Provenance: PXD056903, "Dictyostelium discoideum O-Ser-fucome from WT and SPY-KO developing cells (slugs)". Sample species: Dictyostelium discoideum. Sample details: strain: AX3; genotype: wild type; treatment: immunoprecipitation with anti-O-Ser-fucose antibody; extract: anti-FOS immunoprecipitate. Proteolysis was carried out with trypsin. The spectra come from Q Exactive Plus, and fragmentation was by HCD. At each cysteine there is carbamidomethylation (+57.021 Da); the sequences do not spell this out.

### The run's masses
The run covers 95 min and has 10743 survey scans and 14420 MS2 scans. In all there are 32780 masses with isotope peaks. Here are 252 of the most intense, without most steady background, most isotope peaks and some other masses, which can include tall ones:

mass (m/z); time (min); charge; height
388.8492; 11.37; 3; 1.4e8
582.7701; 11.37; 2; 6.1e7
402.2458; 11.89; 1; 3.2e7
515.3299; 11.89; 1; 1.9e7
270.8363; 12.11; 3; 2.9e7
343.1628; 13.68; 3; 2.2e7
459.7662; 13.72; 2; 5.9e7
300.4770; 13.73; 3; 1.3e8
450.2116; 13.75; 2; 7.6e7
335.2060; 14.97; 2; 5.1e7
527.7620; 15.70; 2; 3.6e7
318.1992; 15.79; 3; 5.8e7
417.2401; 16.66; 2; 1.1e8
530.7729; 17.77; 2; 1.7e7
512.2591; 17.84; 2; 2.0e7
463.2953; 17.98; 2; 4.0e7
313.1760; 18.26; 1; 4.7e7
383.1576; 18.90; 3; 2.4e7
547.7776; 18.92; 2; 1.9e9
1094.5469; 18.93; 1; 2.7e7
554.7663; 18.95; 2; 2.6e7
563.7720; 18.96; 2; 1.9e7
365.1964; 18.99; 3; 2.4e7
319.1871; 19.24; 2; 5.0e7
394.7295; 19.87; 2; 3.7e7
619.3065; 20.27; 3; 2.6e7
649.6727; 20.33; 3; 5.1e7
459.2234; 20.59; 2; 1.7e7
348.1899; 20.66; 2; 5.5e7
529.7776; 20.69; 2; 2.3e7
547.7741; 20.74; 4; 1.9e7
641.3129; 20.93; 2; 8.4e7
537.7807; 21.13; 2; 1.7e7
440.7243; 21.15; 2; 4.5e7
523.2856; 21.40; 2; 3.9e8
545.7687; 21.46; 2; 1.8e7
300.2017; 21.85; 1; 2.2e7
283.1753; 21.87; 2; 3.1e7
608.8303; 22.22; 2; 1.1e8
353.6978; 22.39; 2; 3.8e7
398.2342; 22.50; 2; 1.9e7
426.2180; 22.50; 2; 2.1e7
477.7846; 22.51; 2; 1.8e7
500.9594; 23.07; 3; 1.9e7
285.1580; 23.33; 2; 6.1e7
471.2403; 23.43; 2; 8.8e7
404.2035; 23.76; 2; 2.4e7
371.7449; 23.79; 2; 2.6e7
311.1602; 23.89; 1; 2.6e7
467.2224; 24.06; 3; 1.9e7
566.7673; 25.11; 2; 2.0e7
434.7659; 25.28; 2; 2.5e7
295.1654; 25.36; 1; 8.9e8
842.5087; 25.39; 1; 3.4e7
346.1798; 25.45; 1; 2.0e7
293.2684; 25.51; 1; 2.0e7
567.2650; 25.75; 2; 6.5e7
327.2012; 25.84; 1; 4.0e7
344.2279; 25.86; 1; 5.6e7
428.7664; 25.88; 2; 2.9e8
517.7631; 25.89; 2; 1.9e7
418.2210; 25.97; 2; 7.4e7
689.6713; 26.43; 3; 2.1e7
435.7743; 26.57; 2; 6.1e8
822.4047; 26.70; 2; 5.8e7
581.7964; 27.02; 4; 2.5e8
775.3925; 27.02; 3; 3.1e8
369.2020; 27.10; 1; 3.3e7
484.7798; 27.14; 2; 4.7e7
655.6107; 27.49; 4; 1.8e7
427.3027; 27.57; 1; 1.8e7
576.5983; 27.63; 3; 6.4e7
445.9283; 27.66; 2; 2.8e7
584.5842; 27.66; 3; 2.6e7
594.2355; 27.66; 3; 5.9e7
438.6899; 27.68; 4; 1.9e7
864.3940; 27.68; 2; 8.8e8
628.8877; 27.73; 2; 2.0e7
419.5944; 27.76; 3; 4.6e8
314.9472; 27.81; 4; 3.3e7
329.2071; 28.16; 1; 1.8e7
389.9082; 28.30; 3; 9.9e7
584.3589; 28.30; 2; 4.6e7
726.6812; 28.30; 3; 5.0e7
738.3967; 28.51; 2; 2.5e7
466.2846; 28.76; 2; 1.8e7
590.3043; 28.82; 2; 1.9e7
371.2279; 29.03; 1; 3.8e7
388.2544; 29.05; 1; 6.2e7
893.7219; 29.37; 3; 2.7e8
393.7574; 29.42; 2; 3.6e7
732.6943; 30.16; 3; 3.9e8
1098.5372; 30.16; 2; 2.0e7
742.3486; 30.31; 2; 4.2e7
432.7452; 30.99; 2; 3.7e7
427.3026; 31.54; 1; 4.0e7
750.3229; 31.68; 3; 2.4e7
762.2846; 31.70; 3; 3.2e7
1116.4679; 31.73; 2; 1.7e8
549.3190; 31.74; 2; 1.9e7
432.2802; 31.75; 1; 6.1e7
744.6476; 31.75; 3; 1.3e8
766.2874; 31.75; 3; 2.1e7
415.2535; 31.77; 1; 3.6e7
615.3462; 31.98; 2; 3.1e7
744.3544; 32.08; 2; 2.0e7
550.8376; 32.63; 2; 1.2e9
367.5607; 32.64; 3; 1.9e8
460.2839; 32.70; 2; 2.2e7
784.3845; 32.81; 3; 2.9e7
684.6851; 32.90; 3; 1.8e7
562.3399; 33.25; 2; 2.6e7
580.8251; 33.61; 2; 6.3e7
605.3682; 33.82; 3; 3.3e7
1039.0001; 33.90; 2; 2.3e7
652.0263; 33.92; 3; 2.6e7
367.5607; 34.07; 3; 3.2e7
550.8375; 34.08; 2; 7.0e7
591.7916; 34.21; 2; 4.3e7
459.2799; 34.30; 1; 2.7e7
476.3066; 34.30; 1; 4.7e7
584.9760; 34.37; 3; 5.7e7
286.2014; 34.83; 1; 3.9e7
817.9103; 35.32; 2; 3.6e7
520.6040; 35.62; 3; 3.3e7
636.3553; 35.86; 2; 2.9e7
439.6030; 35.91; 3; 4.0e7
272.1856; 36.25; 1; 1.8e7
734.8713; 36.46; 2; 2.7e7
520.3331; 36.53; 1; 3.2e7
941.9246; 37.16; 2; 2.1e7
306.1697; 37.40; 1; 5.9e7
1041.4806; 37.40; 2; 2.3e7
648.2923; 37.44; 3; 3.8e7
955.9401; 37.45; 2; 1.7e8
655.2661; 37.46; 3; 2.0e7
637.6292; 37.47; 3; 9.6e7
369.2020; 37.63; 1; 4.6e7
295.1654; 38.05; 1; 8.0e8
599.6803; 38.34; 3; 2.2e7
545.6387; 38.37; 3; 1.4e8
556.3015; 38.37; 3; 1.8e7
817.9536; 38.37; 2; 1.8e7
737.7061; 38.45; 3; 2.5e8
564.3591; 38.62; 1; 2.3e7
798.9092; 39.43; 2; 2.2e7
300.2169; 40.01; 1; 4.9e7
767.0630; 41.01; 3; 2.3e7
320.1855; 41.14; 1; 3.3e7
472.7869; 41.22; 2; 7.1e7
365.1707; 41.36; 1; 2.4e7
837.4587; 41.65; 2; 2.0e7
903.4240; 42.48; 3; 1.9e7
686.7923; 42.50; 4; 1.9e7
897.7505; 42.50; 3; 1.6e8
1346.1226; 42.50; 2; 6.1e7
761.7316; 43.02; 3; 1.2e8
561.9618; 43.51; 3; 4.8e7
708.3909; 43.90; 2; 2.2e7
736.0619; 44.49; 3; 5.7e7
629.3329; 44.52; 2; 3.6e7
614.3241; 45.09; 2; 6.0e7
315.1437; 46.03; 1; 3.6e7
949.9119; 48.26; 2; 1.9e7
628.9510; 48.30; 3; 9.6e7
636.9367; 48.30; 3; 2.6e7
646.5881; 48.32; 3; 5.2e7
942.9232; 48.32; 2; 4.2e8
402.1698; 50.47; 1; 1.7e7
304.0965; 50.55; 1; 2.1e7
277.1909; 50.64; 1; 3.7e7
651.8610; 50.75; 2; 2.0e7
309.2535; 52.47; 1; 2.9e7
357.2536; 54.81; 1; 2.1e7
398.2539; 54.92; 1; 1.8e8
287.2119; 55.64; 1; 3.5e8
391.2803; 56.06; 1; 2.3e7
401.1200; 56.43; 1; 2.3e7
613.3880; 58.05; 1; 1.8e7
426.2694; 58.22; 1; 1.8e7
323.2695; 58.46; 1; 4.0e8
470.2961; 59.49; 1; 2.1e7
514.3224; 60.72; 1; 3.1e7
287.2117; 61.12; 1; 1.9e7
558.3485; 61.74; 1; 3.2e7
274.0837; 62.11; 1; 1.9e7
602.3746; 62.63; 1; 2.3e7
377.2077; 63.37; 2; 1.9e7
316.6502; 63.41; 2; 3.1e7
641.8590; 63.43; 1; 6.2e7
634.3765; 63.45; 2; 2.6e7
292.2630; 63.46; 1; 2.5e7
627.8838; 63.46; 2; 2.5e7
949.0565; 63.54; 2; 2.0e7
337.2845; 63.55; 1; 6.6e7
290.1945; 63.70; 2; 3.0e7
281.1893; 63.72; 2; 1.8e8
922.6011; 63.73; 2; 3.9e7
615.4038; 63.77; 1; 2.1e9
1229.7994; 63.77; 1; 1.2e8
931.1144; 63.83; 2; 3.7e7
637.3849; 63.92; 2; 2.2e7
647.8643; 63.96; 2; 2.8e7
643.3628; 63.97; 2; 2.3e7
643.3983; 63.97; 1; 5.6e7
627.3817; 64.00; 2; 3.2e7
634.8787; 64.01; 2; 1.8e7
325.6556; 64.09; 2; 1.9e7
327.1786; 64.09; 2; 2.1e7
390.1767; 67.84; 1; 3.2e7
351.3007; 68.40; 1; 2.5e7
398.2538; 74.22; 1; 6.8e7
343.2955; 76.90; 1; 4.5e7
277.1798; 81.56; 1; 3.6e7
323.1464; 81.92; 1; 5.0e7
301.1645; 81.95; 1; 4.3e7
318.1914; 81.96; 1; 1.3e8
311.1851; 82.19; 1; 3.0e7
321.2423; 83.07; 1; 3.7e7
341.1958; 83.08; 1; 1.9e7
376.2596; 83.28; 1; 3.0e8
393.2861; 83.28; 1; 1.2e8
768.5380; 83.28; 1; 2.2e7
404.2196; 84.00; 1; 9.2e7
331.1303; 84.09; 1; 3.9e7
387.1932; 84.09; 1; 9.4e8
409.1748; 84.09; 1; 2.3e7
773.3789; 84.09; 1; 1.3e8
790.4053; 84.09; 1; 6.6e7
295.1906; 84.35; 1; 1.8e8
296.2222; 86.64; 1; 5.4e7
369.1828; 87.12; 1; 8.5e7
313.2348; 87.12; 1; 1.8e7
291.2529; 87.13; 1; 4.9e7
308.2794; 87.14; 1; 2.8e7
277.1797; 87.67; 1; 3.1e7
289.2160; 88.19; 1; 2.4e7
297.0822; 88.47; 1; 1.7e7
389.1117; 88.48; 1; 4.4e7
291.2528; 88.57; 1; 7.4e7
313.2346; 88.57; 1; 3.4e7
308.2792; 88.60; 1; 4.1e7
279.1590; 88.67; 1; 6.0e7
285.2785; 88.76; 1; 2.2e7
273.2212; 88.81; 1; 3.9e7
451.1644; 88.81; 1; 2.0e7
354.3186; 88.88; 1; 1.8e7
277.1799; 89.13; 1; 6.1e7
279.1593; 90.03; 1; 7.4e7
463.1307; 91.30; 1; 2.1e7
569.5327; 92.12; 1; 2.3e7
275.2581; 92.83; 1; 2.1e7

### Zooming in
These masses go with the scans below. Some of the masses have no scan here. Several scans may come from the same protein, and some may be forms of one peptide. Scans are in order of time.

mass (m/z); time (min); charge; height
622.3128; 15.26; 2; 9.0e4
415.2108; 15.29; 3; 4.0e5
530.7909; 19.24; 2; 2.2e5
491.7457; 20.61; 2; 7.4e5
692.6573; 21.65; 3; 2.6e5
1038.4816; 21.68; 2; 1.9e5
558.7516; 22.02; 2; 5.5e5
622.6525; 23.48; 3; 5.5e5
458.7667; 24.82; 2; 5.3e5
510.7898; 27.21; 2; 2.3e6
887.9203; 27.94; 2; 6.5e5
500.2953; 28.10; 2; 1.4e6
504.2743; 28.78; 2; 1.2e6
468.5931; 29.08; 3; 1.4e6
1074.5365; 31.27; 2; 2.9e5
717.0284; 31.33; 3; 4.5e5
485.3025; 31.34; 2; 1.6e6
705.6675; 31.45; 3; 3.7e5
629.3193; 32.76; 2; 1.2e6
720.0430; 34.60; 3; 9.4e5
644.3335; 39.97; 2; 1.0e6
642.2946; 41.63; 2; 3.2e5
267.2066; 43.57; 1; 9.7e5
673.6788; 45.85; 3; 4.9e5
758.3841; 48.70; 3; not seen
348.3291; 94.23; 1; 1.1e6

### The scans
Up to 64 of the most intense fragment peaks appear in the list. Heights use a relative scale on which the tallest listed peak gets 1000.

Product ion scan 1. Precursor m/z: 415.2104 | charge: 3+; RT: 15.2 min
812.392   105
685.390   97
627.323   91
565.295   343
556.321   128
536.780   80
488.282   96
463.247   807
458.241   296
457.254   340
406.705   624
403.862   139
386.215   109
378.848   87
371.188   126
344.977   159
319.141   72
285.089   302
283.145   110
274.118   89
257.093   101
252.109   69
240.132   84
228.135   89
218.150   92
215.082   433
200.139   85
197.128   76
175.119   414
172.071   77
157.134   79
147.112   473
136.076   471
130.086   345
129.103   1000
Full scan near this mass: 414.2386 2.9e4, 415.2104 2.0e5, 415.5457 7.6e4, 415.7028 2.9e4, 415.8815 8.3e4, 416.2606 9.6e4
Shortlist:
#1 NGFLANHQNTK (99%)
From: WD40-like domain-containing protein (DDB_G0289701, Q54H52)
Interpreted peaks:
812.392   105 y7
685.390   97 none
627.323   91 y5
565.295   343 y10^2
556.321   128 none
536.780   80 y9^2
488.282   96 none
463.247   807 y8^2
458.241   296 none
457.254   340 none
406.705   624 y7^2
403.862   139 none
386.215   109 none
378.848   87 none
371.188   126 y6^2
344.977   159 none
319.141   72 b3
285.089   302 none
283.145   110 none
274.118   89 none
257.093   101 none
252.109   69 none
240.132   84 none
228.135   89 none
218.150   92 none
215.082   433 none
200.139   85 none
197.128   76 none
175.119   414 none
172.071   77 b2
157.134   79 none
147.112   473 y1
136.076   471 none
130.086   345 y1-NH3
129.103   1000 y1-H2O

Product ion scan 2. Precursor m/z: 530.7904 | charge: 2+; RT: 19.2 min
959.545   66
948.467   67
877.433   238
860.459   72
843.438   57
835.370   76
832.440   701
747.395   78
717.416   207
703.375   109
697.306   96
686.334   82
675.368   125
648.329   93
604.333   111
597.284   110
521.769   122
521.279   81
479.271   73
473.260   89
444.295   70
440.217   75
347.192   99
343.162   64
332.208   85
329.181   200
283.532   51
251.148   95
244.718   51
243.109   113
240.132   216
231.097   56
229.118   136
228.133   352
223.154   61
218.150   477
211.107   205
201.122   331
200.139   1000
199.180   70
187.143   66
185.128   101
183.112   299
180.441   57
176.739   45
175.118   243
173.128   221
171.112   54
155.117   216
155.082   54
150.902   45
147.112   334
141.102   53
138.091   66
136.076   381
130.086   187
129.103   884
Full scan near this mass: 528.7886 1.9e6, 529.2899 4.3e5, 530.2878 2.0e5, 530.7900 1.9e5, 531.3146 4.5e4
Shortlist:
#1 NLDLEKEAK at M+1 (99%)
From: WD40-like domain-containing protein (DDB_G0289701, Q54H52)
Interpreted peaks:
959.545   66 none
948.467   67 none
877.433   238 none
860.459   72 none
843.438   57 none
835.370   76 none
832.440   701 y7
747.395   78 none
717.416   207 y6
703.375   109 none
697.306   96 none
686.334   82 none
675.368   125 none
648.329   93 none
604.333   111 y5
597.284   110 none
521.769   122 parent-NH3^2
521.279   81 parent-H2O^2
479.271   73 none
473.260   89 y8^2
444.295   70 none
440.217   75 none
347.192   99 y3
343.162   64 b3
332.208   85 none
329.181   200 y3-H2O
283.532   51 none
251.148   95 none
244.718   51 none
243.109   113 none
240.132   216 none
231.097   56 none
229.118   136 int(LD)
228.133   352 b2
223.154   61 none
218.150   477 y2
211.107   205 b2-NH3
201.122   331 y2-NH3
200.139   1000 a2
199.180   70 none
187.143   66 none
185.128   101 none
183.112   299 none
180.441   57 none
176.739   45 none
175.118   243 none
173.128   221 none
171.112   54 none
155.117   216 none
155.082   54 none
150.902   45 none
147.112   334 y1
141.102   53 none
138.091   66 none
136.076   381 none
130.086   187 y1-NH3
129.103   884 y1-H2O

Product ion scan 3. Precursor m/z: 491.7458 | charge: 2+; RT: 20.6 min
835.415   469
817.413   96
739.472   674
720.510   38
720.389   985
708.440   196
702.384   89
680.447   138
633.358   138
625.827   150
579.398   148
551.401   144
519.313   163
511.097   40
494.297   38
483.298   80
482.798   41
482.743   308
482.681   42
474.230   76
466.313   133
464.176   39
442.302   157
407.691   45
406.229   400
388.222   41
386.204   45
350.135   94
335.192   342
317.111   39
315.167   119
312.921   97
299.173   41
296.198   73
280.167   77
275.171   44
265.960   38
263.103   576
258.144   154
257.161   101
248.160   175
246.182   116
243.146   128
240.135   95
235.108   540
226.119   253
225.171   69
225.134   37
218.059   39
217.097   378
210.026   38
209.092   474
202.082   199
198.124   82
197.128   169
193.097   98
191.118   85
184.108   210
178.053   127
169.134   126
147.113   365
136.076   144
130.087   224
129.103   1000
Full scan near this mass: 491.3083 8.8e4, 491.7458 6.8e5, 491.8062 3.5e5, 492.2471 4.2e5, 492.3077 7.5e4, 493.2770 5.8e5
Shortlist:
#1 FDSNIASTK (99%)
From: WD40-like domain-containing protein (DDB_G0289701, Q54H52)
Interpreted peaks:
835.415   469 y8
817.413   96 y8-H2O
739.472   674 none
720.510   38 none
720.389   985 y7
708.440   196 none
702.384   89 y7-H2O
680.447   138 none
633.358   138 y6
625.827   150 none
579.398   148 none
551.401   144 none
519.313   163 y5
511.097   40 none
494.297   38 none
483.298   80 none
482.798   41 none
482.743   308 parent-H2O^2
482.681   42 none
474.230   76 none
466.313   133 none
464.176   39 b4
442.302   157 none
407.691   45 none
406.229   400 y4
388.222   41 y4-H2O
386.204   45 int(SNIA)
350.135   94 b3
335.192   342 y3
317.111   39 int(DSN)
315.167   119 int(SNI)
312.921   97 none
299.173   41 int(NIA)
296.198   73 none
280.167   77 none
275.171   44 none
265.960   38 none
263.103   576 b2
258.144   154 none
257.161   101 none
248.160   175 y2
246.182   116 none
243.146   128 none
240.135   95 none
235.108   540 a2
226.119   253 none
225.171   69 none
225.134   37 none
218.059   39 none
217.097   378 none
210.026   38 none
209.092   474 none
202.082   199 int(SN)
198.124   82 none
197.128   169 none
193.097   98 none
191.118   85 none
184.108   210 none
178.053   127 none
169.134   126 none
147.113   365 y1
136.076   144 none
130.087   224 y1-NH3
129.103   1000 y1-H2O

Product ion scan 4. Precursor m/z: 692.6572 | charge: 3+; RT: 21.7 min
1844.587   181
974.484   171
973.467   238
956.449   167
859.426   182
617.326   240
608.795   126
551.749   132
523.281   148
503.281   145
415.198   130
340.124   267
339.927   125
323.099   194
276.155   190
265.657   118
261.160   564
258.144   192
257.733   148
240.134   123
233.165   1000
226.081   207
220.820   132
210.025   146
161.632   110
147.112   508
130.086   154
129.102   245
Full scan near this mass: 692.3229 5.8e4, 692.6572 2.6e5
Shortlist:
#1 FLENNQNNQNNQNNIEK at M+1 (90%)
From: WD40-like domain-containing protein (DDB_G0289701, Q54H52)
Interpreted peaks:
1844.587   181 none
974.484   171 none
973.467   238 y8
956.449   167 y8-NH3
859.426   182 y7
617.326   240 y5
608.795   126 none
551.749   132 none
523.281   148 none
503.281   145 y4
415.198   130 none
340.124   267 none
339.927   125 none
323.099   194 none
276.155   190 y2
265.657   118 none
261.160   564 b2
258.144   192 y2-H2O
257.733   148 none
240.134   123 none
233.165   1000 a2
226.081   207 none
220.820   132 none
210.025   146 none
161.632   110 none
147.112   508 y1
130.086   154 y1-NH3
129.102   245 y1-H2O

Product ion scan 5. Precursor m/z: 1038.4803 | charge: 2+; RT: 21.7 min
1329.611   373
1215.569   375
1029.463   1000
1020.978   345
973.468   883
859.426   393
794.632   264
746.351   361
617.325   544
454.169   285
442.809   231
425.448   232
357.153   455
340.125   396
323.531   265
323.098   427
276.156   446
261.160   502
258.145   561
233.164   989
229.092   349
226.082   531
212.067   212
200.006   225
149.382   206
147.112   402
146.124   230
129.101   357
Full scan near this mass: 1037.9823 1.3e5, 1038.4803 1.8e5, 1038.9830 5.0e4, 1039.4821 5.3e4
Shortlist:
#1 FLENNQNNQNNQNNIEK at M+1 (98%)
From: WD40-like domain-containing protein (DDB_G0289701, Q54H52)
Interpreted peaks:
1329.611   373 y11
1215.569   375 y10
1029.463   1000 parent-NH3^2
1020.978   345 none
973.468   883 y8
859.426   393 y7
794.632   264 none
746.351   361 b6
617.325   544 y5
454.169   285 none
442.809   231 none
425.448   232 none
357.153   455 int(NNQ)
340.125   396 none
323.531   265 none
323.098   427 none
276.156   446 y2
261.160   502 b2
258.145   561 y2-H2O
233.164   989 a2
229.092   349 int(NN)
226.082   531 none
212.067   212 none
200.006   225 none
149.382   206 none
147.112   402 y1
146.124   230 none
129.101   357 y1-H2O

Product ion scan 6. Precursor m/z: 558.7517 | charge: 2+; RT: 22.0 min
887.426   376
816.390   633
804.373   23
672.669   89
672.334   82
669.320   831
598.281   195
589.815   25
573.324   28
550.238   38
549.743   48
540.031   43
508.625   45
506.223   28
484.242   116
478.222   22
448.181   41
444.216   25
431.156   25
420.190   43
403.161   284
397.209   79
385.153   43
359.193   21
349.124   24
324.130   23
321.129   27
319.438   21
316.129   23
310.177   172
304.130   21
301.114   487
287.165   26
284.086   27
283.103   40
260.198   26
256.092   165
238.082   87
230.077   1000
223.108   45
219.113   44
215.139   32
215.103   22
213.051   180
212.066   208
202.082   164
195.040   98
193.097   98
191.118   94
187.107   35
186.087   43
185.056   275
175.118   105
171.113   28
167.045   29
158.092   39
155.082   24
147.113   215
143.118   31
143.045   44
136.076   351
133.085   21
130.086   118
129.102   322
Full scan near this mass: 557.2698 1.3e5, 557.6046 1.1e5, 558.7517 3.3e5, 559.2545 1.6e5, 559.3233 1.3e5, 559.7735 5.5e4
Shortlist:
#1 DNAFANSSYK (99%)
From: WD40-like domain-containing protein (DDB_G0289701, Q54H52)
Interpreted peaks:
887.426   376 y8
816.390   633 y7
804.373   23 none
672.669   89 none
672.334   82 none
669.320   831 y6
598.281   195 y5
589.815   25 none
573.324   28 none
550.238   38 parent-NH3^2
549.743   48 parent-H2O^2
540.031   43 none
508.625   45 none
506.223   28 none
484.242   116 y4
478.222   22 none
448.181   41 b4
444.216   25 y8^2
431.156   25 b4-NH3
420.190   43 a4
403.161   284 none
397.209   79 y3
385.153   43 none
359.193   21 none
349.124   24 none
324.130   23 none
321.129   27 none
319.438   21 none
316.129   23 none
310.177   172 y2
304.130   21 none
301.114   487 b3
287.165   26 none
284.086   27 b3-NH3
283.103   40 b3-H2O
260.198   26 none
256.092   165 none
238.082   87 none
230.077   1000 b2
223.108   45 none
219.113   44 int(AF)
215.139   32 none
215.103   22 none
213.051   180 b2-NH3
212.066   208 b2-H2O
202.082   164 a2
195.040   98 none
193.097   98 none
191.118   94 int(AF-CO)
187.107   35 none
186.087   43 int(NA)
185.056   275 none
175.118   105 none
171.113   28 none
167.045   29 none
158.092   39 int(NA-CO)
155.082   24 none
147.113   215 y1
143.118   31 none
143.045   44 none
136.076   351 imm Y
133.085   21 none
130.086   118 y1-NH3
129.102   322 y1-H2O

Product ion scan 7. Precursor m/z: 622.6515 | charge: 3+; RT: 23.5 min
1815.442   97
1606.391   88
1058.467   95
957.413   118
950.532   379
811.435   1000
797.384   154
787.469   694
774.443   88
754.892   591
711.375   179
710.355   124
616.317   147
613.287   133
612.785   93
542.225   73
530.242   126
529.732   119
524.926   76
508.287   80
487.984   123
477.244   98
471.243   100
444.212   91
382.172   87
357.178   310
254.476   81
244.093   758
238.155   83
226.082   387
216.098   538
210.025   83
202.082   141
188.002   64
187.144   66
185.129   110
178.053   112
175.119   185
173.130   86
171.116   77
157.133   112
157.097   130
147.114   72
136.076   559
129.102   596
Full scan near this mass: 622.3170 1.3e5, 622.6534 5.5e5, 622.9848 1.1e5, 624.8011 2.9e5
Shortlist:
#1 NELSGNSNVYPNSTLKK at M+1 (90%)
From: WD40-like domain-containing protein (DDB_G0289701, Q54H52)
Interpreted peaks:
1815.442   97 none
1606.391   88 none
1058.467   95 none
957.413   118 none
950.532   379 y8
811.435   1000 y15^2
797.384   154 none
787.469   694 y7
774.443   88 none
754.892   591 y14^2
711.375   179 y13^2
710.355   124 none
616.317   147 parent-H2O^3
613.287   133 none
612.785   93 none
542.225   73 none
530.242   126 none
529.732   119 none
524.926   76 none
508.287   80 none
487.984   123 none
477.244   98 none
471.243   100 none
444.212   91 b4
382.172   87 none
357.178   310 b3
254.476   81 none
244.093   758 b2
238.155   83 none
226.082   387 b2-H2O
216.098   538 a2
210.025   83 none
202.082   141 int(NS)
188.002   64 none
187.144   66 none
185.129   110 none
178.053   112 none
175.119   185 none
173.130   86 none
171.116   77 none
157.133   112 none
157.097   130 none
147.114   72 y1
136.076   559 imm Y
129.102   596 y1-H2O

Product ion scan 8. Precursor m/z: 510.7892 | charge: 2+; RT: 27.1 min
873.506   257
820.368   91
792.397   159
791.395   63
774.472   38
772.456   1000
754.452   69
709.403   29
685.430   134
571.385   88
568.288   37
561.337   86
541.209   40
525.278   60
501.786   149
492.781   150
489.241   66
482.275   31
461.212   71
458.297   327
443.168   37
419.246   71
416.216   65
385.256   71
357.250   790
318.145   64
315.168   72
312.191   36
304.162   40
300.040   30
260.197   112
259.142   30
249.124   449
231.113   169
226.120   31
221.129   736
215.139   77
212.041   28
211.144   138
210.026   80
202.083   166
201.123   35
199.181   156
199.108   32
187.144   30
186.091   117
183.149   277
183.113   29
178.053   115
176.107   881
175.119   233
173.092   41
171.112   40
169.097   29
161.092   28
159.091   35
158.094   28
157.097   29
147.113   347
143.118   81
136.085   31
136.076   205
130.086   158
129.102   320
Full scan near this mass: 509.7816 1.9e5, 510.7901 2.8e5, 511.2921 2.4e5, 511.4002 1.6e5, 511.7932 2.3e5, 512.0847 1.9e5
Shortlist:
#1 FTSNITPIK (99%)
From: WD40-like domain-containing protein (DDB_G0289701, Q54H52)
Interpreted peaks:
873.506   257 y8
820.368   91 none
792.397   159 none
791.395   63 none
774.472   38 none
772.456   1000 y7
754.452   69 y7-H2O
709.403   29 none
685.430   134 y6
571.385   88 y5
568.288   37 none
561.337   86 none
541.209   40 none
525.278   60 none
501.786   149 parent-H2O^2
492.781   150 none
489.241   66 none
482.275   31 none
461.212   71 none
458.297   327 y4
443.168   37 none
419.246   71 none
416.216   65 int(TSNI)
385.256   71 none
357.250   790 y3
318.145   64 b3-H2O
315.168   72 int(SNI)
312.191   36 int(ITP)
304.162   40 none
300.040   30 none
260.197   112 y2
259.142   30 none
249.124   449 b2
231.113   169 b2-H2O
226.120   31 none
221.129   736 a2
215.139   77 int(IT)
212.041   28 none
211.144   138 int(PI)
210.026   80 none
202.083   166 int(SN)
201.123   35 none
199.181   156 none
199.108   32 int(TP)
187.144   30 int(IT-CO)
186.091   117 none
183.149   277 int(PI-CO)
183.113   29 none
178.053   115 none
176.107   881 none
175.119   233 none
173.092   41 none
171.112   40 int(TP-CO)
169.097   29 none
161.092   28 none
159.091   35 none
158.094   28 none
157.097   29 none
147.113   347 y1
143.118   81 none
136.085   31 none
136.076   205 none
130.086   158 y1-NH3
129.102   320 y1-H2O

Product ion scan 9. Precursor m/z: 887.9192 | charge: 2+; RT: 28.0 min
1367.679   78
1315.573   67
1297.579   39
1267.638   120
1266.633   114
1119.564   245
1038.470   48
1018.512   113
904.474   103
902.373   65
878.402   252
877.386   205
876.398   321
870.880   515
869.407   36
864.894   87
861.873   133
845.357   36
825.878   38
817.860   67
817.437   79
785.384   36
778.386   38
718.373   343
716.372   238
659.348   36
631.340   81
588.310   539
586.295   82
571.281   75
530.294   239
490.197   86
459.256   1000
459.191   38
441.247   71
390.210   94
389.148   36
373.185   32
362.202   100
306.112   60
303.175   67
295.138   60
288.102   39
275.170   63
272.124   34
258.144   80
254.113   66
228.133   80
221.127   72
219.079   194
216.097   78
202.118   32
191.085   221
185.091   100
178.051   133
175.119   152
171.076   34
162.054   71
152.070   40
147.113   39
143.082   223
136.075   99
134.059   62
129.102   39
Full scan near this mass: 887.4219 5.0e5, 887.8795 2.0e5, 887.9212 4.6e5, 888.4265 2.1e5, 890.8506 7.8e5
Shortlist:
#1 SMSTTFTNSVSTAPSQK at M+1 (99%)
From: WD40-like domain-containing protein (DDB_G0289701, Q54H52)
Interpreted peaks:
1367.679   78 y13
1315.573   67 b13
1297.579   39 b13-H2O
1267.638   120 y12 13C
1266.633   114 y12
1119.564   245 y11
1038.470   48 b10-H2O
1018.512   113 y10
904.474   103 y9
902.373   65 none
878.402   252 parent-H2O^2
877.386   205 none
876.398   321 none
870.880   515 none
869.407   36 none
864.894   87 none
861.873   133 none
845.357   36 none
825.878   38 none
817.860   67 none
817.437   79 y8
785.384   36 none
778.386   38 y15^2
718.373   343 y7
716.372   238 none
659.348   36 none
631.340   81 y6
588.310   539 none
586.295   82 none
571.281   75 none
530.294   239 y5
490.197   86 b5-H2O
459.256   1000 y4
459.191   38 none
441.247   71 y4-H2O
390.210   94 none
389.148   36 b4-H2O
373.185   32 none
362.202   100 y3
306.112   60 b3
303.175   67 none
295.138   60 none
288.102   39 b3-H2O
275.170   63 y2
272.124   34 none
258.144   80 y2-NH3
254.113   66 none
228.133   80 none
221.127   72 none
219.079   194 b2
216.097   78 int(TN)
202.118   32 none
191.085   221 a2
185.091   100 int(PS)
178.051   133 none
175.119   152 none
171.076   34 none
162.054   71 none
152.070   40 none
147.113   39 y1
143.082   223 none
136.075   99 none
134.059   62 none
129.102   39 y1-H2O

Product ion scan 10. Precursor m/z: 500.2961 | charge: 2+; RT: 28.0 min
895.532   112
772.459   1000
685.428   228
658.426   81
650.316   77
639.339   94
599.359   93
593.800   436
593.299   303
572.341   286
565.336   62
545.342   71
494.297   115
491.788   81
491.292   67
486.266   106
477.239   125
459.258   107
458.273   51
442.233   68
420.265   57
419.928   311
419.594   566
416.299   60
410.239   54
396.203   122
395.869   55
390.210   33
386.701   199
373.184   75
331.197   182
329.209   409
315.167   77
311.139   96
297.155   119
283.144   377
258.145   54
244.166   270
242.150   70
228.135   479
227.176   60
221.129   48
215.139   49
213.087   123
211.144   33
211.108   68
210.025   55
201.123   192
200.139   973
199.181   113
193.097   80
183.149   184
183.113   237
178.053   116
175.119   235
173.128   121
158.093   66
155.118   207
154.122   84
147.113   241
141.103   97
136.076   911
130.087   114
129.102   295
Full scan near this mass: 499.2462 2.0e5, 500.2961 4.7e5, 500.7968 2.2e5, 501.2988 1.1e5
Shortlist:
#1 NLSIIQSPK (99%)
From: WD40-like domain-containing protein (DDB_G0289701, Q54H52)
Interpreted peaks:
895.532   112 none
772.459   1000 y7
685.428   228 y6
658.426   81 none
650.316   77 none
639.339   94 none
599.359   93 none
593.800   436 none
593.299   303 none
572.341   286 y5
565.336   62 none
545.342   71 none
494.297   115 none
491.788   81 parent-NH3^2
491.292   67 parent-H2O^2
486.266   106 none
477.239   125 none
459.258   107 y4
458.273   51 none
442.233   68 y4-NH3
420.265   57 none
419.928   311 none
419.594   566 none
416.299   60 none
410.239   54 b4-H2O
396.203   122 none
395.869   55 none
390.210   33 none
386.701   199 none
373.184   75 none
331.197   182 y3
329.209   409 none
315.167   77 b3
311.139   96 none
297.155   119 b3-H2O
283.144   377 none
258.145   54 none
244.166   270 y2
242.150   70 none
228.135   479 b2
227.176   60 none
221.129   48 y4-H2O^2
215.139   49 none
213.087   123 none
211.144   33 none
211.108   68 b2-NH3
210.025   55 none
201.123   192 none
200.139   973 a2
199.181   113 none
193.097   80 none
183.149   184 none
183.113   237 none
178.053   116 none
175.119   235 none
173.128   121 none
158.093   66 none
155.118   207 none
154.122   84 none
147.113   241 y1
141.103   97 none
136.076   911 none
130.087   114 y1-NH3
129.102   295 y1-H2O

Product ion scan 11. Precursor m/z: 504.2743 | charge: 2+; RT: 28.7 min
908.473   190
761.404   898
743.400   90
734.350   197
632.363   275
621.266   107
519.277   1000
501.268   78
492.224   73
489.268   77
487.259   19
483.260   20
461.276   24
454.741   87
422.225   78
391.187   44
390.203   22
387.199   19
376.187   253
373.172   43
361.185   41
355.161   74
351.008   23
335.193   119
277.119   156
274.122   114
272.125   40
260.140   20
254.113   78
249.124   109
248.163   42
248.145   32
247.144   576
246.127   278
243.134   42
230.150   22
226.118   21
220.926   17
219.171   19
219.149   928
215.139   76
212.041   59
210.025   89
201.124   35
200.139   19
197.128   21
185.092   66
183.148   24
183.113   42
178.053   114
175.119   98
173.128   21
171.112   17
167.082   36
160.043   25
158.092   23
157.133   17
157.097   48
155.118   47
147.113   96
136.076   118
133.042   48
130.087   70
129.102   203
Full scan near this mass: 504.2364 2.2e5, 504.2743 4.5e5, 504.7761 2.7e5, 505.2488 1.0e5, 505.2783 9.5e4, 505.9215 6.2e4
Shortlist:
#1 VFEIPSSTK (99%)
From: WD40-like domain-containing protein (DDB_G0289701, Q54H52)
Interpreted peaks:
908.473   190 y8
761.404   898 y7
743.400   90 y7-H2O
734.350   197 none
632.363   275 y6
621.266   107 none
519.277   1000 y5
501.268   78 y5-H2O
492.224   73 none
489.268   77 b4
487.259   19 int(FEIP)
483.260   20 none
461.276   24 a4
454.741   87 y8^2
422.225   78 y4
391.187   44 none
390.203   22 int(FEI)
387.199   19 none
376.187   253 b3
373.172   43 int(PSST)
361.185   41 none
355.161   74 none
351.008   23 none
335.193   119 y3
277.119   156 int(FE)
274.122   114 none
272.125   40 int(PSS)
260.140   20 y5^2
254.113   78 int(PSS-H2O)
249.124   109 int(FE-CO)
248.163   42 y2
248.145   32 none
247.144   576 b2
246.127   278 none
243.134   42 int(EI)
230.150   22 y2-H2O
226.118   21 none
220.926   17 none
219.171   19 none
219.149   928 a2
215.139   76 int(EI-CO)
212.041   59 none
210.025   89 none
201.124   35 none
200.139   19 none
197.128   21 none
185.092   66 int(PS)
183.148   24 none
183.113   42 none
178.053   114 none
175.119   98 none
173.128   21 none
171.112   17 none
167.082   36 int(PS-H2O)
160.043   25 none
158.092   23 none
157.133   17 none
157.097   48 int(PS-CO)
155.118   47 none
147.113   96 y1
136.076   118 none
133.042   48 none
130.087   70 y1-NH3
129.102   203 y1-H2O

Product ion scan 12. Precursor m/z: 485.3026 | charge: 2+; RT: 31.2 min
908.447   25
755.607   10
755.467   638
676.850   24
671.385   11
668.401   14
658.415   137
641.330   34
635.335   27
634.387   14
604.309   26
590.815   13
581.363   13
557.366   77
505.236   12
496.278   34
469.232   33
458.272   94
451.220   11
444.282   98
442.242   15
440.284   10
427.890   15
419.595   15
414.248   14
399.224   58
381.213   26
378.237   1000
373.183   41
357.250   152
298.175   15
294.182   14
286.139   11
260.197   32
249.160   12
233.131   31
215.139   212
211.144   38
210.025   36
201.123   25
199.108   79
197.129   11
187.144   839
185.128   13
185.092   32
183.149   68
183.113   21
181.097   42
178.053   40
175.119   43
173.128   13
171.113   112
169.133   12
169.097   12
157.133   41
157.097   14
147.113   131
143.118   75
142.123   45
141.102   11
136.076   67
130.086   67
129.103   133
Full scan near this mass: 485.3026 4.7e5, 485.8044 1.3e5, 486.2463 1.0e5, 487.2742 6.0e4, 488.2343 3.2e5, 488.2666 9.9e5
Shortlist:
#1 TIPTISPIK (99%)
From: WD40-like domain-containing protein (DDB_G0289701, Q54H52)
Interpreted peaks:
908.447   25 none
755.607   10 none
755.467   638 y7
676.850   24 none
671.385   11 none
668.401   14 none
658.415   137 y6
641.330   34 none
635.335   27 none
634.387   14 none
604.309   26 none
590.815   13 none
581.363   13 none
557.366   77 y5
505.236   12 none
496.278   34 int(PTISP)
469.232   33 none
458.272   94 none
451.220   11 none
444.282   98 y4
442.242   15 none
440.284   10 none
427.890   15 none
419.595   15 none
414.248   14 none
399.224   58 int(PTIS)
381.213   26 none
378.237   1000 y7^2
373.183   41 none
357.250   152 y3
298.175   15 int(ISP)
294.182   14 b3-H2O
286.139   11 none
260.197   32 y2
249.160   12 none
233.131   31 none
215.139   212 b2
211.144   38 int(IP)
210.025   36 none
201.123   25 int(IS)
199.108   79 int(PT)
197.129   11 b2-H2O
187.144   839 a2
185.128   13 none
185.092   32 int(SP)
183.149   68 int(IP-CO)
183.113   21 int(IS-H2O)
181.097   42 int(PT-H2O)
178.053   40 none
175.119   43 none
173.128   13 int(IS-CO)
171.113   112 int(PT-CO)
169.133   12 none
169.097   12 none
157.133   41 none
157.097   14 int(SP-CO)
147.113   131 y1
143.118   75 none
142.123   45 none
141.102   11 none
136.076   67 none
130.086   67 y1-NH3
129.103   133 y1-H2O

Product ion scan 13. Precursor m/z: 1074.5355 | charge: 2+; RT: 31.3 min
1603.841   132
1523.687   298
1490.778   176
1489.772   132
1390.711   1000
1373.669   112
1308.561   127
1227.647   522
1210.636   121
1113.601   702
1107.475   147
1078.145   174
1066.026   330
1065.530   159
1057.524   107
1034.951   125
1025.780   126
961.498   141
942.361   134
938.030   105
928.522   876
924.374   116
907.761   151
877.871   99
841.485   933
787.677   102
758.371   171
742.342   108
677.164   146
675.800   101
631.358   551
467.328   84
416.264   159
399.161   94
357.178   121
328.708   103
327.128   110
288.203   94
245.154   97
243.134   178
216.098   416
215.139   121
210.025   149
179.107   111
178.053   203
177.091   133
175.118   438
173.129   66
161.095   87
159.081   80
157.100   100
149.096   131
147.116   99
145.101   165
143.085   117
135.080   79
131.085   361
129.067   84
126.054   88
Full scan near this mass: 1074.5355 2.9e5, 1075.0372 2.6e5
Shortlist:
#1 IENTSNVYNGQSPISQQIR (99%)
From: WD40-like domain-containing protein (DDB_G0289701, Q54H52)
Interpreted peaks:
1603.841   132 none
1523.687   298 none
1490.778   176 y13 13C
1489.772   132 y13
1390.711   1000 y12
1373.669   112 y12-NH3
1308.561   127 none
1227.647   522 y11
1210.636   121 none
1113.601   702 y10
1107.475   147 none
1078.145   174 none
1066.026   330 parent-NH3^2
1065.530   159 parent-H2O^2
1057.524   107 none
1034.951   125 none
1025.780   126 none
961.498   141 none
942.361   134 none
938.030   105 none
928.522   876 y8
924.374   116 none
907.761   151 none
877.871   99 none
841.485   933 y7
787.677   102 none
758.371   171 b7
742.342   108 none
677.164   146 none
675.800   101 none
631.358   551 y5
467.328   84 none
416.264   159 y3
399.161   94 none
357.178   121 b3
328.708   103 none
327.128   110 none
288.203   94 y2
245.154   97 none
243.134   178 b2
216.098   416 int(NT)
215.139   121 a2
210.025   149 none
179.107   111 none
178.053   203 none
177.091   133 none
175.118   438 y1
173.129   66 none
161.095   87 none
159.081   80 none
157.100   100 none
149.096   131 none
147.116   99 none
145.101   165 none
143.085   117 none
135.080   79 none
131.085   361 none
129.067   84 none
126.054   88 none

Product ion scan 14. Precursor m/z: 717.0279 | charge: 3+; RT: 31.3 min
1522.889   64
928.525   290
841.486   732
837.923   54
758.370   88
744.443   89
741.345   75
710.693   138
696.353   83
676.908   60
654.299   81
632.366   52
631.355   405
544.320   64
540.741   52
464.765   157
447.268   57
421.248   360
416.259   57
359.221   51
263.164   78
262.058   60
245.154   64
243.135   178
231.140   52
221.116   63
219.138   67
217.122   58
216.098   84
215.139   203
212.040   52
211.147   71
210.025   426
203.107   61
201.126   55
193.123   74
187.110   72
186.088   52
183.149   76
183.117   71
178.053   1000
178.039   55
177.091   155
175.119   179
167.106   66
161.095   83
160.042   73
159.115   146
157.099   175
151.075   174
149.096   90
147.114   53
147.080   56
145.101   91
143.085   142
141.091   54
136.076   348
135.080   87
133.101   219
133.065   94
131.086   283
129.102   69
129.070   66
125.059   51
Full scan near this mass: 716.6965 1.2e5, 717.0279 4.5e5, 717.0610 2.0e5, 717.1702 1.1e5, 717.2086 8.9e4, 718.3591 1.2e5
Shortlist:
#1 IENTSNVYNGQSPISQQIR at M+1 (98%)
From: WD40-like domain-containing protein (DDB_G0289701, Q54H52)
Interpreted peaks:
1522.889   64 none
928.525   290 y8
841.486   732 y7
837.923   54 none
758.370   88 b7
744.443   89 y6
741.345   75 b7-NH3
710.693   138 parent-H2O^3
696.353   83 none
676.908   60 none
654.299   81 none
632.366   52 none
631.355   405 y5
544.320   64 y4
540.741   52 none
464.765   157 y8^2
447.268   57 none
421.248   360 y7^2
416.259   57 y3
359.221   51 none
263.164   78 none
262.058   60 none
245.154   64 none
243.135   178 b2
231.140   52 none
221.116   63 none
219.138   67 none
217.122   58 none
216.098   84 none
215.139   203 a2
212.040   52 none
211.147   71 none
210.025   426 none
203.107   61 none
201.126   55 none
193.123   74 none
187.110   72 none
186.088   52 none
183.149   76 none
183.117   71 none
178.053   1000 none
178.039   55 none
177.091   155 none
175.119   179 y1
167.106   66 none
161.095   83 none
160.042   73 none
159.115   146 none
157.099   175 none
151.075   174 none
149.096   90 none
147.114   53 none
147.080   56 none
145.101   91 none
143.085   142 none
141.091   54 none
136.076   348 imm Y
135.080   87 none
133.101   219 none
133.065   94 none
131.086   283 none
129.102   69 none
129.070   66 none
125.059   51 none

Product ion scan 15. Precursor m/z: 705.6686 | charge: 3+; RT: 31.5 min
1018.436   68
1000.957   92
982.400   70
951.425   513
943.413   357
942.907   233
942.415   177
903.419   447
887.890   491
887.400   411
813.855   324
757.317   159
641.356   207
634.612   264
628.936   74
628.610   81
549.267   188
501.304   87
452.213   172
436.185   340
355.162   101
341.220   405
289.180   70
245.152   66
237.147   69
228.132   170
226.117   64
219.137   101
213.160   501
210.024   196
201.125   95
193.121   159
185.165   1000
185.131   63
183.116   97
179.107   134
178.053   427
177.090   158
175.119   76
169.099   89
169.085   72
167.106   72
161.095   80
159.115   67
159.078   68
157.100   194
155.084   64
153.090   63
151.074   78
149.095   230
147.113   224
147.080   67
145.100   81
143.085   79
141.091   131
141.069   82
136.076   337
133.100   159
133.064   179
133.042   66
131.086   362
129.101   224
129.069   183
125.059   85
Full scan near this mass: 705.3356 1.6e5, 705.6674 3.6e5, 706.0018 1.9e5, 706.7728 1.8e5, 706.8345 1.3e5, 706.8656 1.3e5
Shortlist:
#1 IVQFIENHDDPQEICEK at M+1 (99%)
From: Saposin A (sapA1, Q54C60)
Interpreted peaks:
1018.436   68 y8
1000.957   92 y16^2
982.400   70 none
951.425   513 y15^2
943.413   357 y15-NH3^2 13C
942.907   233 y15-NH3^2
942.415   177 y15-H2O^2
903.419   447 y7
887.890   491 none
887.400   411 y14^2
813.855   324 y13^2
757.317   159 y12^2
641.356   207 none
634.612   264 y15^3
628.936   74 none
628.610   81 none
549.267   188 y4
501.304   87 none
452.213   172 y7^2
436.185   340 y3
355.162   101 int(PQE)
341.220   405 b3
289.180   70 none
245.152   66 none
237.147   69 none
228.132   170 int(VQ)
226.117   64 int(PQ)
219.137   101 none
213.160   501 b2
210.024   196 none
201.125   95 none
193.121   159 none
185.165   1000 a2
185.131   63 none
183.116   97 none
179.107   134 none
178.053   427 none
177.090   158 none
175.119   76 none
169.099   89 none
169.085   72 none
167.106   72 none
161.095   80 none
159.115   67 none
159.078   68 none
157.100   194 none
155.084   64 none
153.090   63 none
151.074   78 none
149.095   230 none
147.113   224 y1
147.080   67 none
145.100   81 none
143.085   79 none
141.091   131 none
141.069   82 none
136.076   337 none
133.100   159 none
133.064   179 none
133.042   66 imm C(cam)
131.086   362 none
129.101   224 y1-H2O
129.069   183 none
125.059   85 none

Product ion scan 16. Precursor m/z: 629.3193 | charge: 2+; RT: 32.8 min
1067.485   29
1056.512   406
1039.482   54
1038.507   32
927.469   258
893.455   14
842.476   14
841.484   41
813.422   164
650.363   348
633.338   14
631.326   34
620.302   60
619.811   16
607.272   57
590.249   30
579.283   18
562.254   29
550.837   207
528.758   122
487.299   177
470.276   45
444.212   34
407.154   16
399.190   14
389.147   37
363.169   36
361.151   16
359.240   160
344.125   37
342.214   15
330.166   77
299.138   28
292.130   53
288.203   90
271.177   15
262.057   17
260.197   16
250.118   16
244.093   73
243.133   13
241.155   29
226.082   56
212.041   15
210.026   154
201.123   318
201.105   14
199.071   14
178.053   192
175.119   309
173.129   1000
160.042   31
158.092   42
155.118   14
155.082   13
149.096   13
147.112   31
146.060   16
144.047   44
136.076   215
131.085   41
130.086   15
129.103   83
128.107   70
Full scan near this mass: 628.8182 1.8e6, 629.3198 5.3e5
Shortlist:
#1 SIENYYQAIR at M+1 (99%)
From: WD40-like domain-containing protein (DDB_G0289701, Q54H52)
Interpreted peaks:
1067.485   29 none
1056.512   406 y8
1039.482   54 y8-NH3
1038.507   32 y8-H2O
927.469   258 y7
893.455   14 none
842.476   14 none
841.484   41 none
813.422   164 y6
650.363   348 y5
633.338   14 y5-NH3
631.326   34 none
620.302   60 parent-NH3^2
619.811   16 parent-H2O^2
607.272   57 b5
590.249   30 b5-NH3
579.283   18 none
562.254   29 none
550.837   207 none
528.758   122 y8^2
487.299   177 y4
470.276   45 y4-NH3
444.212   34 b4
407.154   16 int(ENY)
399.190   14 none
389.147   37 int(ENY-H2O)
363.169   36 int(YQA)
361.151   16 none
359.240   160 y3
344.125   37 none
342.214   15 y3-NH3
330.166   77 b3
299.138   28 none
292.130   53 int(YQ)
288.203   90 y2
271.177   15 y2-NH3
262.057   17 none
260.197   16 none
250.118   16 none
244.093   73 int(EN)
243.133   13 int(IE)
241.155   29 none
226.082   56 int(EN-H2O)
212.041   15 none
210.026   154 none
201.123   318 b2
201.105   14 none
199.071   14 none
178.053   192 none
175.119   309 y1
173.129   1000 a2
160.042   31 none
158.092   42 y1-NH3
155.118   14 none
155.082   13 none
149.096   13 none
147.112   31 none
146.060   16 none
144.047   44 none
136.076   215 imm Y
131.085   41 none
130.086   15 none
129.103   83 none
128.107   70 none

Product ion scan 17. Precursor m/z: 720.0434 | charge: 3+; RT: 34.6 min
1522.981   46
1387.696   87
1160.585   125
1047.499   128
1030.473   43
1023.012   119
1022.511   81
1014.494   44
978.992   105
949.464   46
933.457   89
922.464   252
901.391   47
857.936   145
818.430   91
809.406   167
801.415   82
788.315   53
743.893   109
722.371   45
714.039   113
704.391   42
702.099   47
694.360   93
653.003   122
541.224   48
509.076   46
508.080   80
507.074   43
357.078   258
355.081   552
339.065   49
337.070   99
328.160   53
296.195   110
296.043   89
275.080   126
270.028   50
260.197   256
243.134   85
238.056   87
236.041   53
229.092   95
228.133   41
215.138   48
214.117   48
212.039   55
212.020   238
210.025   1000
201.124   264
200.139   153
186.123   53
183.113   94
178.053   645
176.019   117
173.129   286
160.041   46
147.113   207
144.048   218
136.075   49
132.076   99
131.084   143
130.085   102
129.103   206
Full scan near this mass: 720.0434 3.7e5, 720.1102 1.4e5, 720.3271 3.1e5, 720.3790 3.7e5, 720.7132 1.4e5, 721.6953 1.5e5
Shortlist:
#1 LSLENNVNILNDNGSGKDIK at M+1 (99%)
From: WD40-like domain-containing protein (DDB_G0289701, Q54H52)
Interpreted peaks:
1522.981   46 none
1387.696   87 y13
1160.585   125 y11
1047.499   128 y10
1030.473   43 y10-NH3
1023.012   119 y19^2 13C
1022.511   81 y19^2
1014.494   44 none
978.992   105 y18^2
949.464   46 b18^2
933.457   89 y9
922.464   252 y17^2
901.391   47 none
857.936   145 y16^2
818.430   91 y8
809.406   167 none
801.415   82 y8-NH3
788.315   53 none
743.893   109 y14^2
722.371   45 none
714.039   113 parent-NH3^3
704.391   42 y7
702.099   47 none
694.360   93 y13^2
653.003   122 y18^3
541.224   48 none
509.076   46 none
508.080   80 none
507.074   43 none
357.078   258 none
355.081   552 none
339.065   49 none
337.070   99 none
328.160   53 int(NNV)
296.195   110 b3-H2O
296.043   89 none
275.080   126 none
270.028   50 none
260.197   256 y2
243.134   85 none
238.056   87 none
236.041   53 none
229.092   95 none
228.133   41 none
215.138   48 none
214.117   48 none
212.039   55 none
212.020   238 none
210.025   1000 none
201.124   264 b2
200.139   153 none
186.123   53 none
183.113   94 b2-H2O
178.053   645 none
176.019   117 none
173.129   286 a2
160.041   46 none
147.113   207 y1
144.048   218 none
136.075   49 none
132.076   99 none
131.084   143 none
130.085   102 y1-NH3
129.103   206 y1-H2O

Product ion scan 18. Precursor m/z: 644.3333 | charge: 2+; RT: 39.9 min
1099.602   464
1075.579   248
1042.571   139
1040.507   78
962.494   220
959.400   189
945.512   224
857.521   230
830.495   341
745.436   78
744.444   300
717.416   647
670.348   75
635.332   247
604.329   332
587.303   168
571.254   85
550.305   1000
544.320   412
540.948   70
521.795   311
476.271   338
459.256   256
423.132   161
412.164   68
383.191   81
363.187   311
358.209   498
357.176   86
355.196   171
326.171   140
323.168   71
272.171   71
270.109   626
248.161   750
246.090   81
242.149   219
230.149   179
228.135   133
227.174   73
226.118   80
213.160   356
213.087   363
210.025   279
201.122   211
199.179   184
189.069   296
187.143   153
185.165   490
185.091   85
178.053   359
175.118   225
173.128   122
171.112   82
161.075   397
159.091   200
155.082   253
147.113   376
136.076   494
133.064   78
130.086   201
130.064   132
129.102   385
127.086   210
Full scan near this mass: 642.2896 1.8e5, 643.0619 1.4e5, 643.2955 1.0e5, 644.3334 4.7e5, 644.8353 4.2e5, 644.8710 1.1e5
Shortlist:
#1 GMGPDLLQLDTK (99%)
From: WD40-like domain-containing protein (DDB_G0289701, Q54H52)
Interpreted peaks:
1099.602   464 y10
1075.579   248 none
1042.571   139 y9
1040.507   78 b10
962.494   220 none
959.400   189 none
945.512   224 y8
857.521   230 none
830.495   341 y7
745.436   78 none
744.444   300 none
717.416   647 y6
670.348   75 none
635.332   247 parent-H2O^2
604.329   332 y5
587.303   168 y5-NH3
571.254   85 b6
550.305   1000 y10^2
544.320   412 none
540.948   70 none
521.795   311 y9^2
476.271   338 y4
459.256   256 none
423.132   161 none
412.164   68 none
383.191   81 int(GPDL)
363.187   311 y3
358.209   498 none
357.176   86 int(QLD)
355.196   171 none
326.171   140 int(PDL)
323.168   71 none
272.171   71 none
270.109   626 int(GPD)
248.161   750 y2
246.090   81 b3
242.149   219 int(LQ)
230.149   179 y2-H2O
228.135   133 none
227.174   73 int(LL)
226.118   80 none
213.160   356 none
213.087   363 int(PD)
210.025   279 none
201.122   211 none
199.179   184 int(LL-CO)
189.069   296 b2
187.143   153 none
185.165   490 none
185.091   85 int(PD-CO)
178.053   359 none
175.118   225 none
173.128   122 none
171.112   82 none
161.075   397 a2
159.091   200 none
155.082   253 int(GP)
147.113   376 y1
136.076   494 none
133.064   78 none
130.086   201 y1-NH3
130.064   132 none
129.102   385 y1-H2O
127.086   210 int(GP-CO)

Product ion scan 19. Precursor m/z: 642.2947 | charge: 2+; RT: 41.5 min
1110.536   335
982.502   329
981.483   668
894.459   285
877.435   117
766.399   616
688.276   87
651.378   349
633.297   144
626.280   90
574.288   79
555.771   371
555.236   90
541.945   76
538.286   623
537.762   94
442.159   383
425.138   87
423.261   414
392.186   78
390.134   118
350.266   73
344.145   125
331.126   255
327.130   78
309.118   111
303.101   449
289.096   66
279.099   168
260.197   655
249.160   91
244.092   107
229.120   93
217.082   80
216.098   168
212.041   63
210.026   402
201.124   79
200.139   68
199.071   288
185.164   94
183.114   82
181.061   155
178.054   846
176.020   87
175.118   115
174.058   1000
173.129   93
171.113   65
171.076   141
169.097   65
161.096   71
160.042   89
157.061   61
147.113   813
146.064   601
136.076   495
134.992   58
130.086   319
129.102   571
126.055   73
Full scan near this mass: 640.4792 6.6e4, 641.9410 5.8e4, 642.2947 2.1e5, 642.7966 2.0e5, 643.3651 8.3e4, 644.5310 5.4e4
Shortlist:
#1 [Acetyl]-MESQDIDYLK (99%)
From: WD40-like domain-containing protein (DDB_G0289701, Q54H52)
Interpreted peaks:
1110.536   335 y9
982.502   329 none
981.483   668 y8
894.459   285 y7
877.435   117 y7-NH3
766.399   616 y6
688.276   87 none
651.378   349 y5
633.297   144 parent-H2O^2
626.280   90 none
574.288   79 none
555.771   371 y9^2
555.236   90 none
541.945   76 none
538.286   623 y4
537.762   94 none
442.159   383 none
425.138   87 none
423.261   414 y3
392.186   78 none
390.134   118 b3
350.266   73 none
344.145   125 int(DID)
331.126   255 int(SQD)
327.130   78 none
309.118   111 none
303.101   449 b2
289.096   66 none
279.099   168 int(DY)
260.197   655 y2
249.160   91 none
244.092   107 int(QD)
229.120   93 int(DI)
217.082   80 int(ES)
216.098   168 int(SQ)
212.041   63 none
210.026   402 none
201.124   79 int(DI-CO)
200.139   68 none
199.071   288 int(ES-H2O)
185.164   94 none
183.114   82 none
181.061   155 none
178.054   846 none
176.020   87 none
175.118   115 none
174.058   1000 b1
173.129   93 none
171.113   65 none
171.076   141 none
169.097   65 none
161.096   71 none
160.042   89 none
157.061   61 none
147.113   813 y1
146.064   601 a1
136.076   495 imm Y
134.992   58 none
130.086   319 y1-NH3
129.102   571 y1-H2O
126.055   73 none

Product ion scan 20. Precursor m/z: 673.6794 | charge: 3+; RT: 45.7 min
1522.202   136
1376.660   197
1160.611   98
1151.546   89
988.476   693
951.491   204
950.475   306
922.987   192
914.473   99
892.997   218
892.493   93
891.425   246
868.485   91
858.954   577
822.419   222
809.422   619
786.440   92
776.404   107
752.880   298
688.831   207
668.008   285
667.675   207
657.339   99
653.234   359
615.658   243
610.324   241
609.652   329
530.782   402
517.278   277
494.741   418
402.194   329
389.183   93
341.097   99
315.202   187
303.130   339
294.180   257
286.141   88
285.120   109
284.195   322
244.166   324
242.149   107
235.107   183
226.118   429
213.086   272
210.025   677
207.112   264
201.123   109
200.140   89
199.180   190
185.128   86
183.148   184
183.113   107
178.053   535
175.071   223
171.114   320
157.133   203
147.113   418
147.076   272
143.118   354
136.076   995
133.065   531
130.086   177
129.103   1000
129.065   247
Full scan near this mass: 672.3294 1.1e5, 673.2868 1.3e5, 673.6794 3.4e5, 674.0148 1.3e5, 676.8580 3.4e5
Shortlist:
#1 SSQVIKPQYPDFTSFFK (99%)
From: WD40-like domain-containing protein (DDB_G0289701, Q54H52)
Interpreted peaks:
1522.202   136 none
1376.660   197 y11
1160.611   98 none
1151.546   89 y9
988.476   693 y8
951.491   204 none
950.475   306 none
922.987   192 y15^2
914.473   99 y15-NH3^2
892.997   218 none
892.493   93 none
891.425   246 y7
868.485   91 b8
858.954   577 y14^2
822.419   222 none
809.422   619 y13^2
786.440   92 none
776.404   107 y6
752.880   298 y12^2
688.831   207 y11^2
668.008   285 parent-NH3^3
667.675   207 parent-H2O^3
657.339   99 none
653.234   359 none
615.658   243 y15^3
610.324   241 none
609.652   329 none
530.782   402 none
517.278   277 int(KPQY)
494.741   418 y8^2
402.194   329 b4
389.183   93 int(PQY)
341.097   99 none
315.202   187 none
303.130   339 b3
294.180   257 y2
286.141   88 none
285.120   109 b3-H2O
284.195   322 none
244.166   324 none
242.149   107 none
235.107   183 int(SF)
226.118   429 int(PQ)
213.086   272 int(PD)
210.025   677 none
207.112   264 int(SF-CO)
201.123   109 none
200.140   89 none
199.180   190 none
185.128   86 none
183.148   184 none
183.113   107 none
178.053   535 none
175.071   223 b2
171.114   320 none
157.133   203 none
147.113   418 y1
147.076   272 a2
143.118   354 none
136.076   995 imm Y
133.065   531 none
130.086   177 y1-NH3
129.103   1000 y1-H2O
129.065   247 none

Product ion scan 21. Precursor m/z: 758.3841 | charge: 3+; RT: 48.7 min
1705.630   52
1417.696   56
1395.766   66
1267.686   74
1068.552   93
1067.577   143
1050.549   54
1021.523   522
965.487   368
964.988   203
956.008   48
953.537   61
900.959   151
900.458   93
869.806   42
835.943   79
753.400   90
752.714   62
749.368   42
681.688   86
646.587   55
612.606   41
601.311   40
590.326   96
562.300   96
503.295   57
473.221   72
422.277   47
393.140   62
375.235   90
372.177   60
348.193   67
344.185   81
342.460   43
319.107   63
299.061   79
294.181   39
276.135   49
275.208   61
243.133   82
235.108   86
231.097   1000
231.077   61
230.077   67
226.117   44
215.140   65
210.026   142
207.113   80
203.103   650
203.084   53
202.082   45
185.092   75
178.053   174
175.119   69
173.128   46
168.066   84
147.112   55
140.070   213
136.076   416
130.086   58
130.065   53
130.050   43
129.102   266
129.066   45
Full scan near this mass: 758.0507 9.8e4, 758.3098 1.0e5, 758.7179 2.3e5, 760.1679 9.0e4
Shortlist:
#1 TEIEEFQQSINSLTTEFKK at M+1 (99%)
From: WD40-like domain-containing protein (DDB_G0289701, Q54H52)
Interpreted peaks:
1705.630   52 none
1417.696   56 none
1395.766   66 y12
1267.686   74 y11
1068.552   93 none
1067.577   143 y9
1050.549   54 y9-NH3
1021.523   522 y17^2
965.487   368 y16^2 13C
964.988   203 y16^2
956.008   48 none
953.537   61 y8
900.959   151 y15^2 13C
900.458   93 y15^2
869.806   42 none
835.943   79 y14^2
753.400   90 y6
752.714   62 none
749.368   42 none
681.688   86 none
646.587   55 none
612.606   41 none
601.311   40 none
590.326   96 none
562.300   96 none
503.295   57 none
473.221   72 b4
422.277   47 y3
393.140   62 none
375.235   90 none
372.177   60 int(EIE)
348.193   67 none
344.185   81 b3
342.460   43 none
319.107   63 none
299.061   79 none
294.181   39 none
276.135   49 int(FQ)
275.208   61 y2
243.133   82 int(EI)
235.108   86 none
231.097   1000 b2
231.077   61 none
230.077   67 none
226.117   44 none
215.140   65 int(LT)
210.026   142 none
207.113   80 none
203.103   650 a2
203.084   53 none
202.082   45 int(NS)
185.092   75 none
178.053   174 none
175.119   69 none
173.128   46 none
168.066   84 none
147.112   55 y1
140.070   213 none
136.076   416 none
130.086   58 y1-NH3
130.065   53 none
130.050   43 none
129.102   266 y1-H2O
129.066   45 none

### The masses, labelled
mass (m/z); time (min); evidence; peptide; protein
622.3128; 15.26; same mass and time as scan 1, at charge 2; NGFLANHQNTK; WD40-like domain-containing protein (Q54H52)
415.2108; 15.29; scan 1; NGFLANHQNTK; WD40-like domain-containing protein (Q54H52)
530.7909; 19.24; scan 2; NLDLEKEAK at M+1; WD40-like domain-containing protein (Q54H52)
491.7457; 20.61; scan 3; FDSNIASTK; WD40-like domain-containing protein (Q54H52)
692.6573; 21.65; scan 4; FLENNQNNQNNQNNIEK at M+1; WD40-like domain-containing protein (Q54H52)
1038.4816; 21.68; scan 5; FLENNQNNQNNQNNIEK at M+1; WD40-like domain-containing protein (Q54H52)
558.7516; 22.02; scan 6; DNAFANSSYK; WD40-like domain-containing protein (Q54H52)
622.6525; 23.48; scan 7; NELSGNSNVYPNSTLKK at M+1; WD40-like domain-containing protein (Q54H52)
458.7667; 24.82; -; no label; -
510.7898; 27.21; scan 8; FTSNITPIK; WD40-like domain-containing protein (Q54H52)
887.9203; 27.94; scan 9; SMSTTFTNSVSTAPSQK at M+1; WD40-like domain-containing protein (Q54H52)
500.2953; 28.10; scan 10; NLSIIQSPK; WD40-like domain-containing protein (Q54H52)
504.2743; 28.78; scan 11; VFEIPSSTK; WD40-like domain-containing protein (Q54H52)
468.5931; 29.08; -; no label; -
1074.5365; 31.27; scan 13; IENTSNVYNGQSPISQQIR; WD40-like domain-containing protein (Q54H52)
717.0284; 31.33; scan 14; IENTSNVYNGQSPISQQIR at M+1; WD40-like domain-containing protein (Q54H52)
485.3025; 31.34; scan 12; TIPTISPIK; WD40-like domain-containing protein (Q54H52)
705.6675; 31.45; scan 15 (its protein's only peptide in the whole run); IVQFIENHDDPQEICEK at M+1; sapA1 (rests on one peptide)
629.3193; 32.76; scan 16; SIENYYQAIR at M+1; WD40-like domain-containing protein (Q54H52)
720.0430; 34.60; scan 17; LSLENNVNILNDNGSGKDIK at M+1; WD40-like domain-containing protein (Q54H52)
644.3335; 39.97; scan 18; GMGPDLLQLDTK; WD40-like domain-containing protein (Q54H52)
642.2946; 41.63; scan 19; [Acetyl]-MESQDIDYLK; WD40-like domain-containing protein (Q54H52)
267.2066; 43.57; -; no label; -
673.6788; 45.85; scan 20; SSQVIKPQYPDFTSFFK; WD40-like domain-containing protein (Q54H52)
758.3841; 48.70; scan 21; TEIEEFQQSINSLTTEFKK at M+1; WD40-like domain-containing protein (Q54H52)
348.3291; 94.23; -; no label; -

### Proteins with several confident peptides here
- Scans 1, 2, 3, 4, 5, 6, 7, 8, 9, 10, 11, 12, 13, 14, 16, 17, 18, 19, 20 and 21: 18 peptides of WD40-like domain-containing protein (DDB_G0289701, Q54H52). These scans cover residues 1-10, 98-106, 156-164, 333-344, 421-429, 560-585, 624-640, 645-663, 668-677, 692-721, 796-812, 876-895, 928-944, 987-1005 and 1117-1125 of its 1704 residues.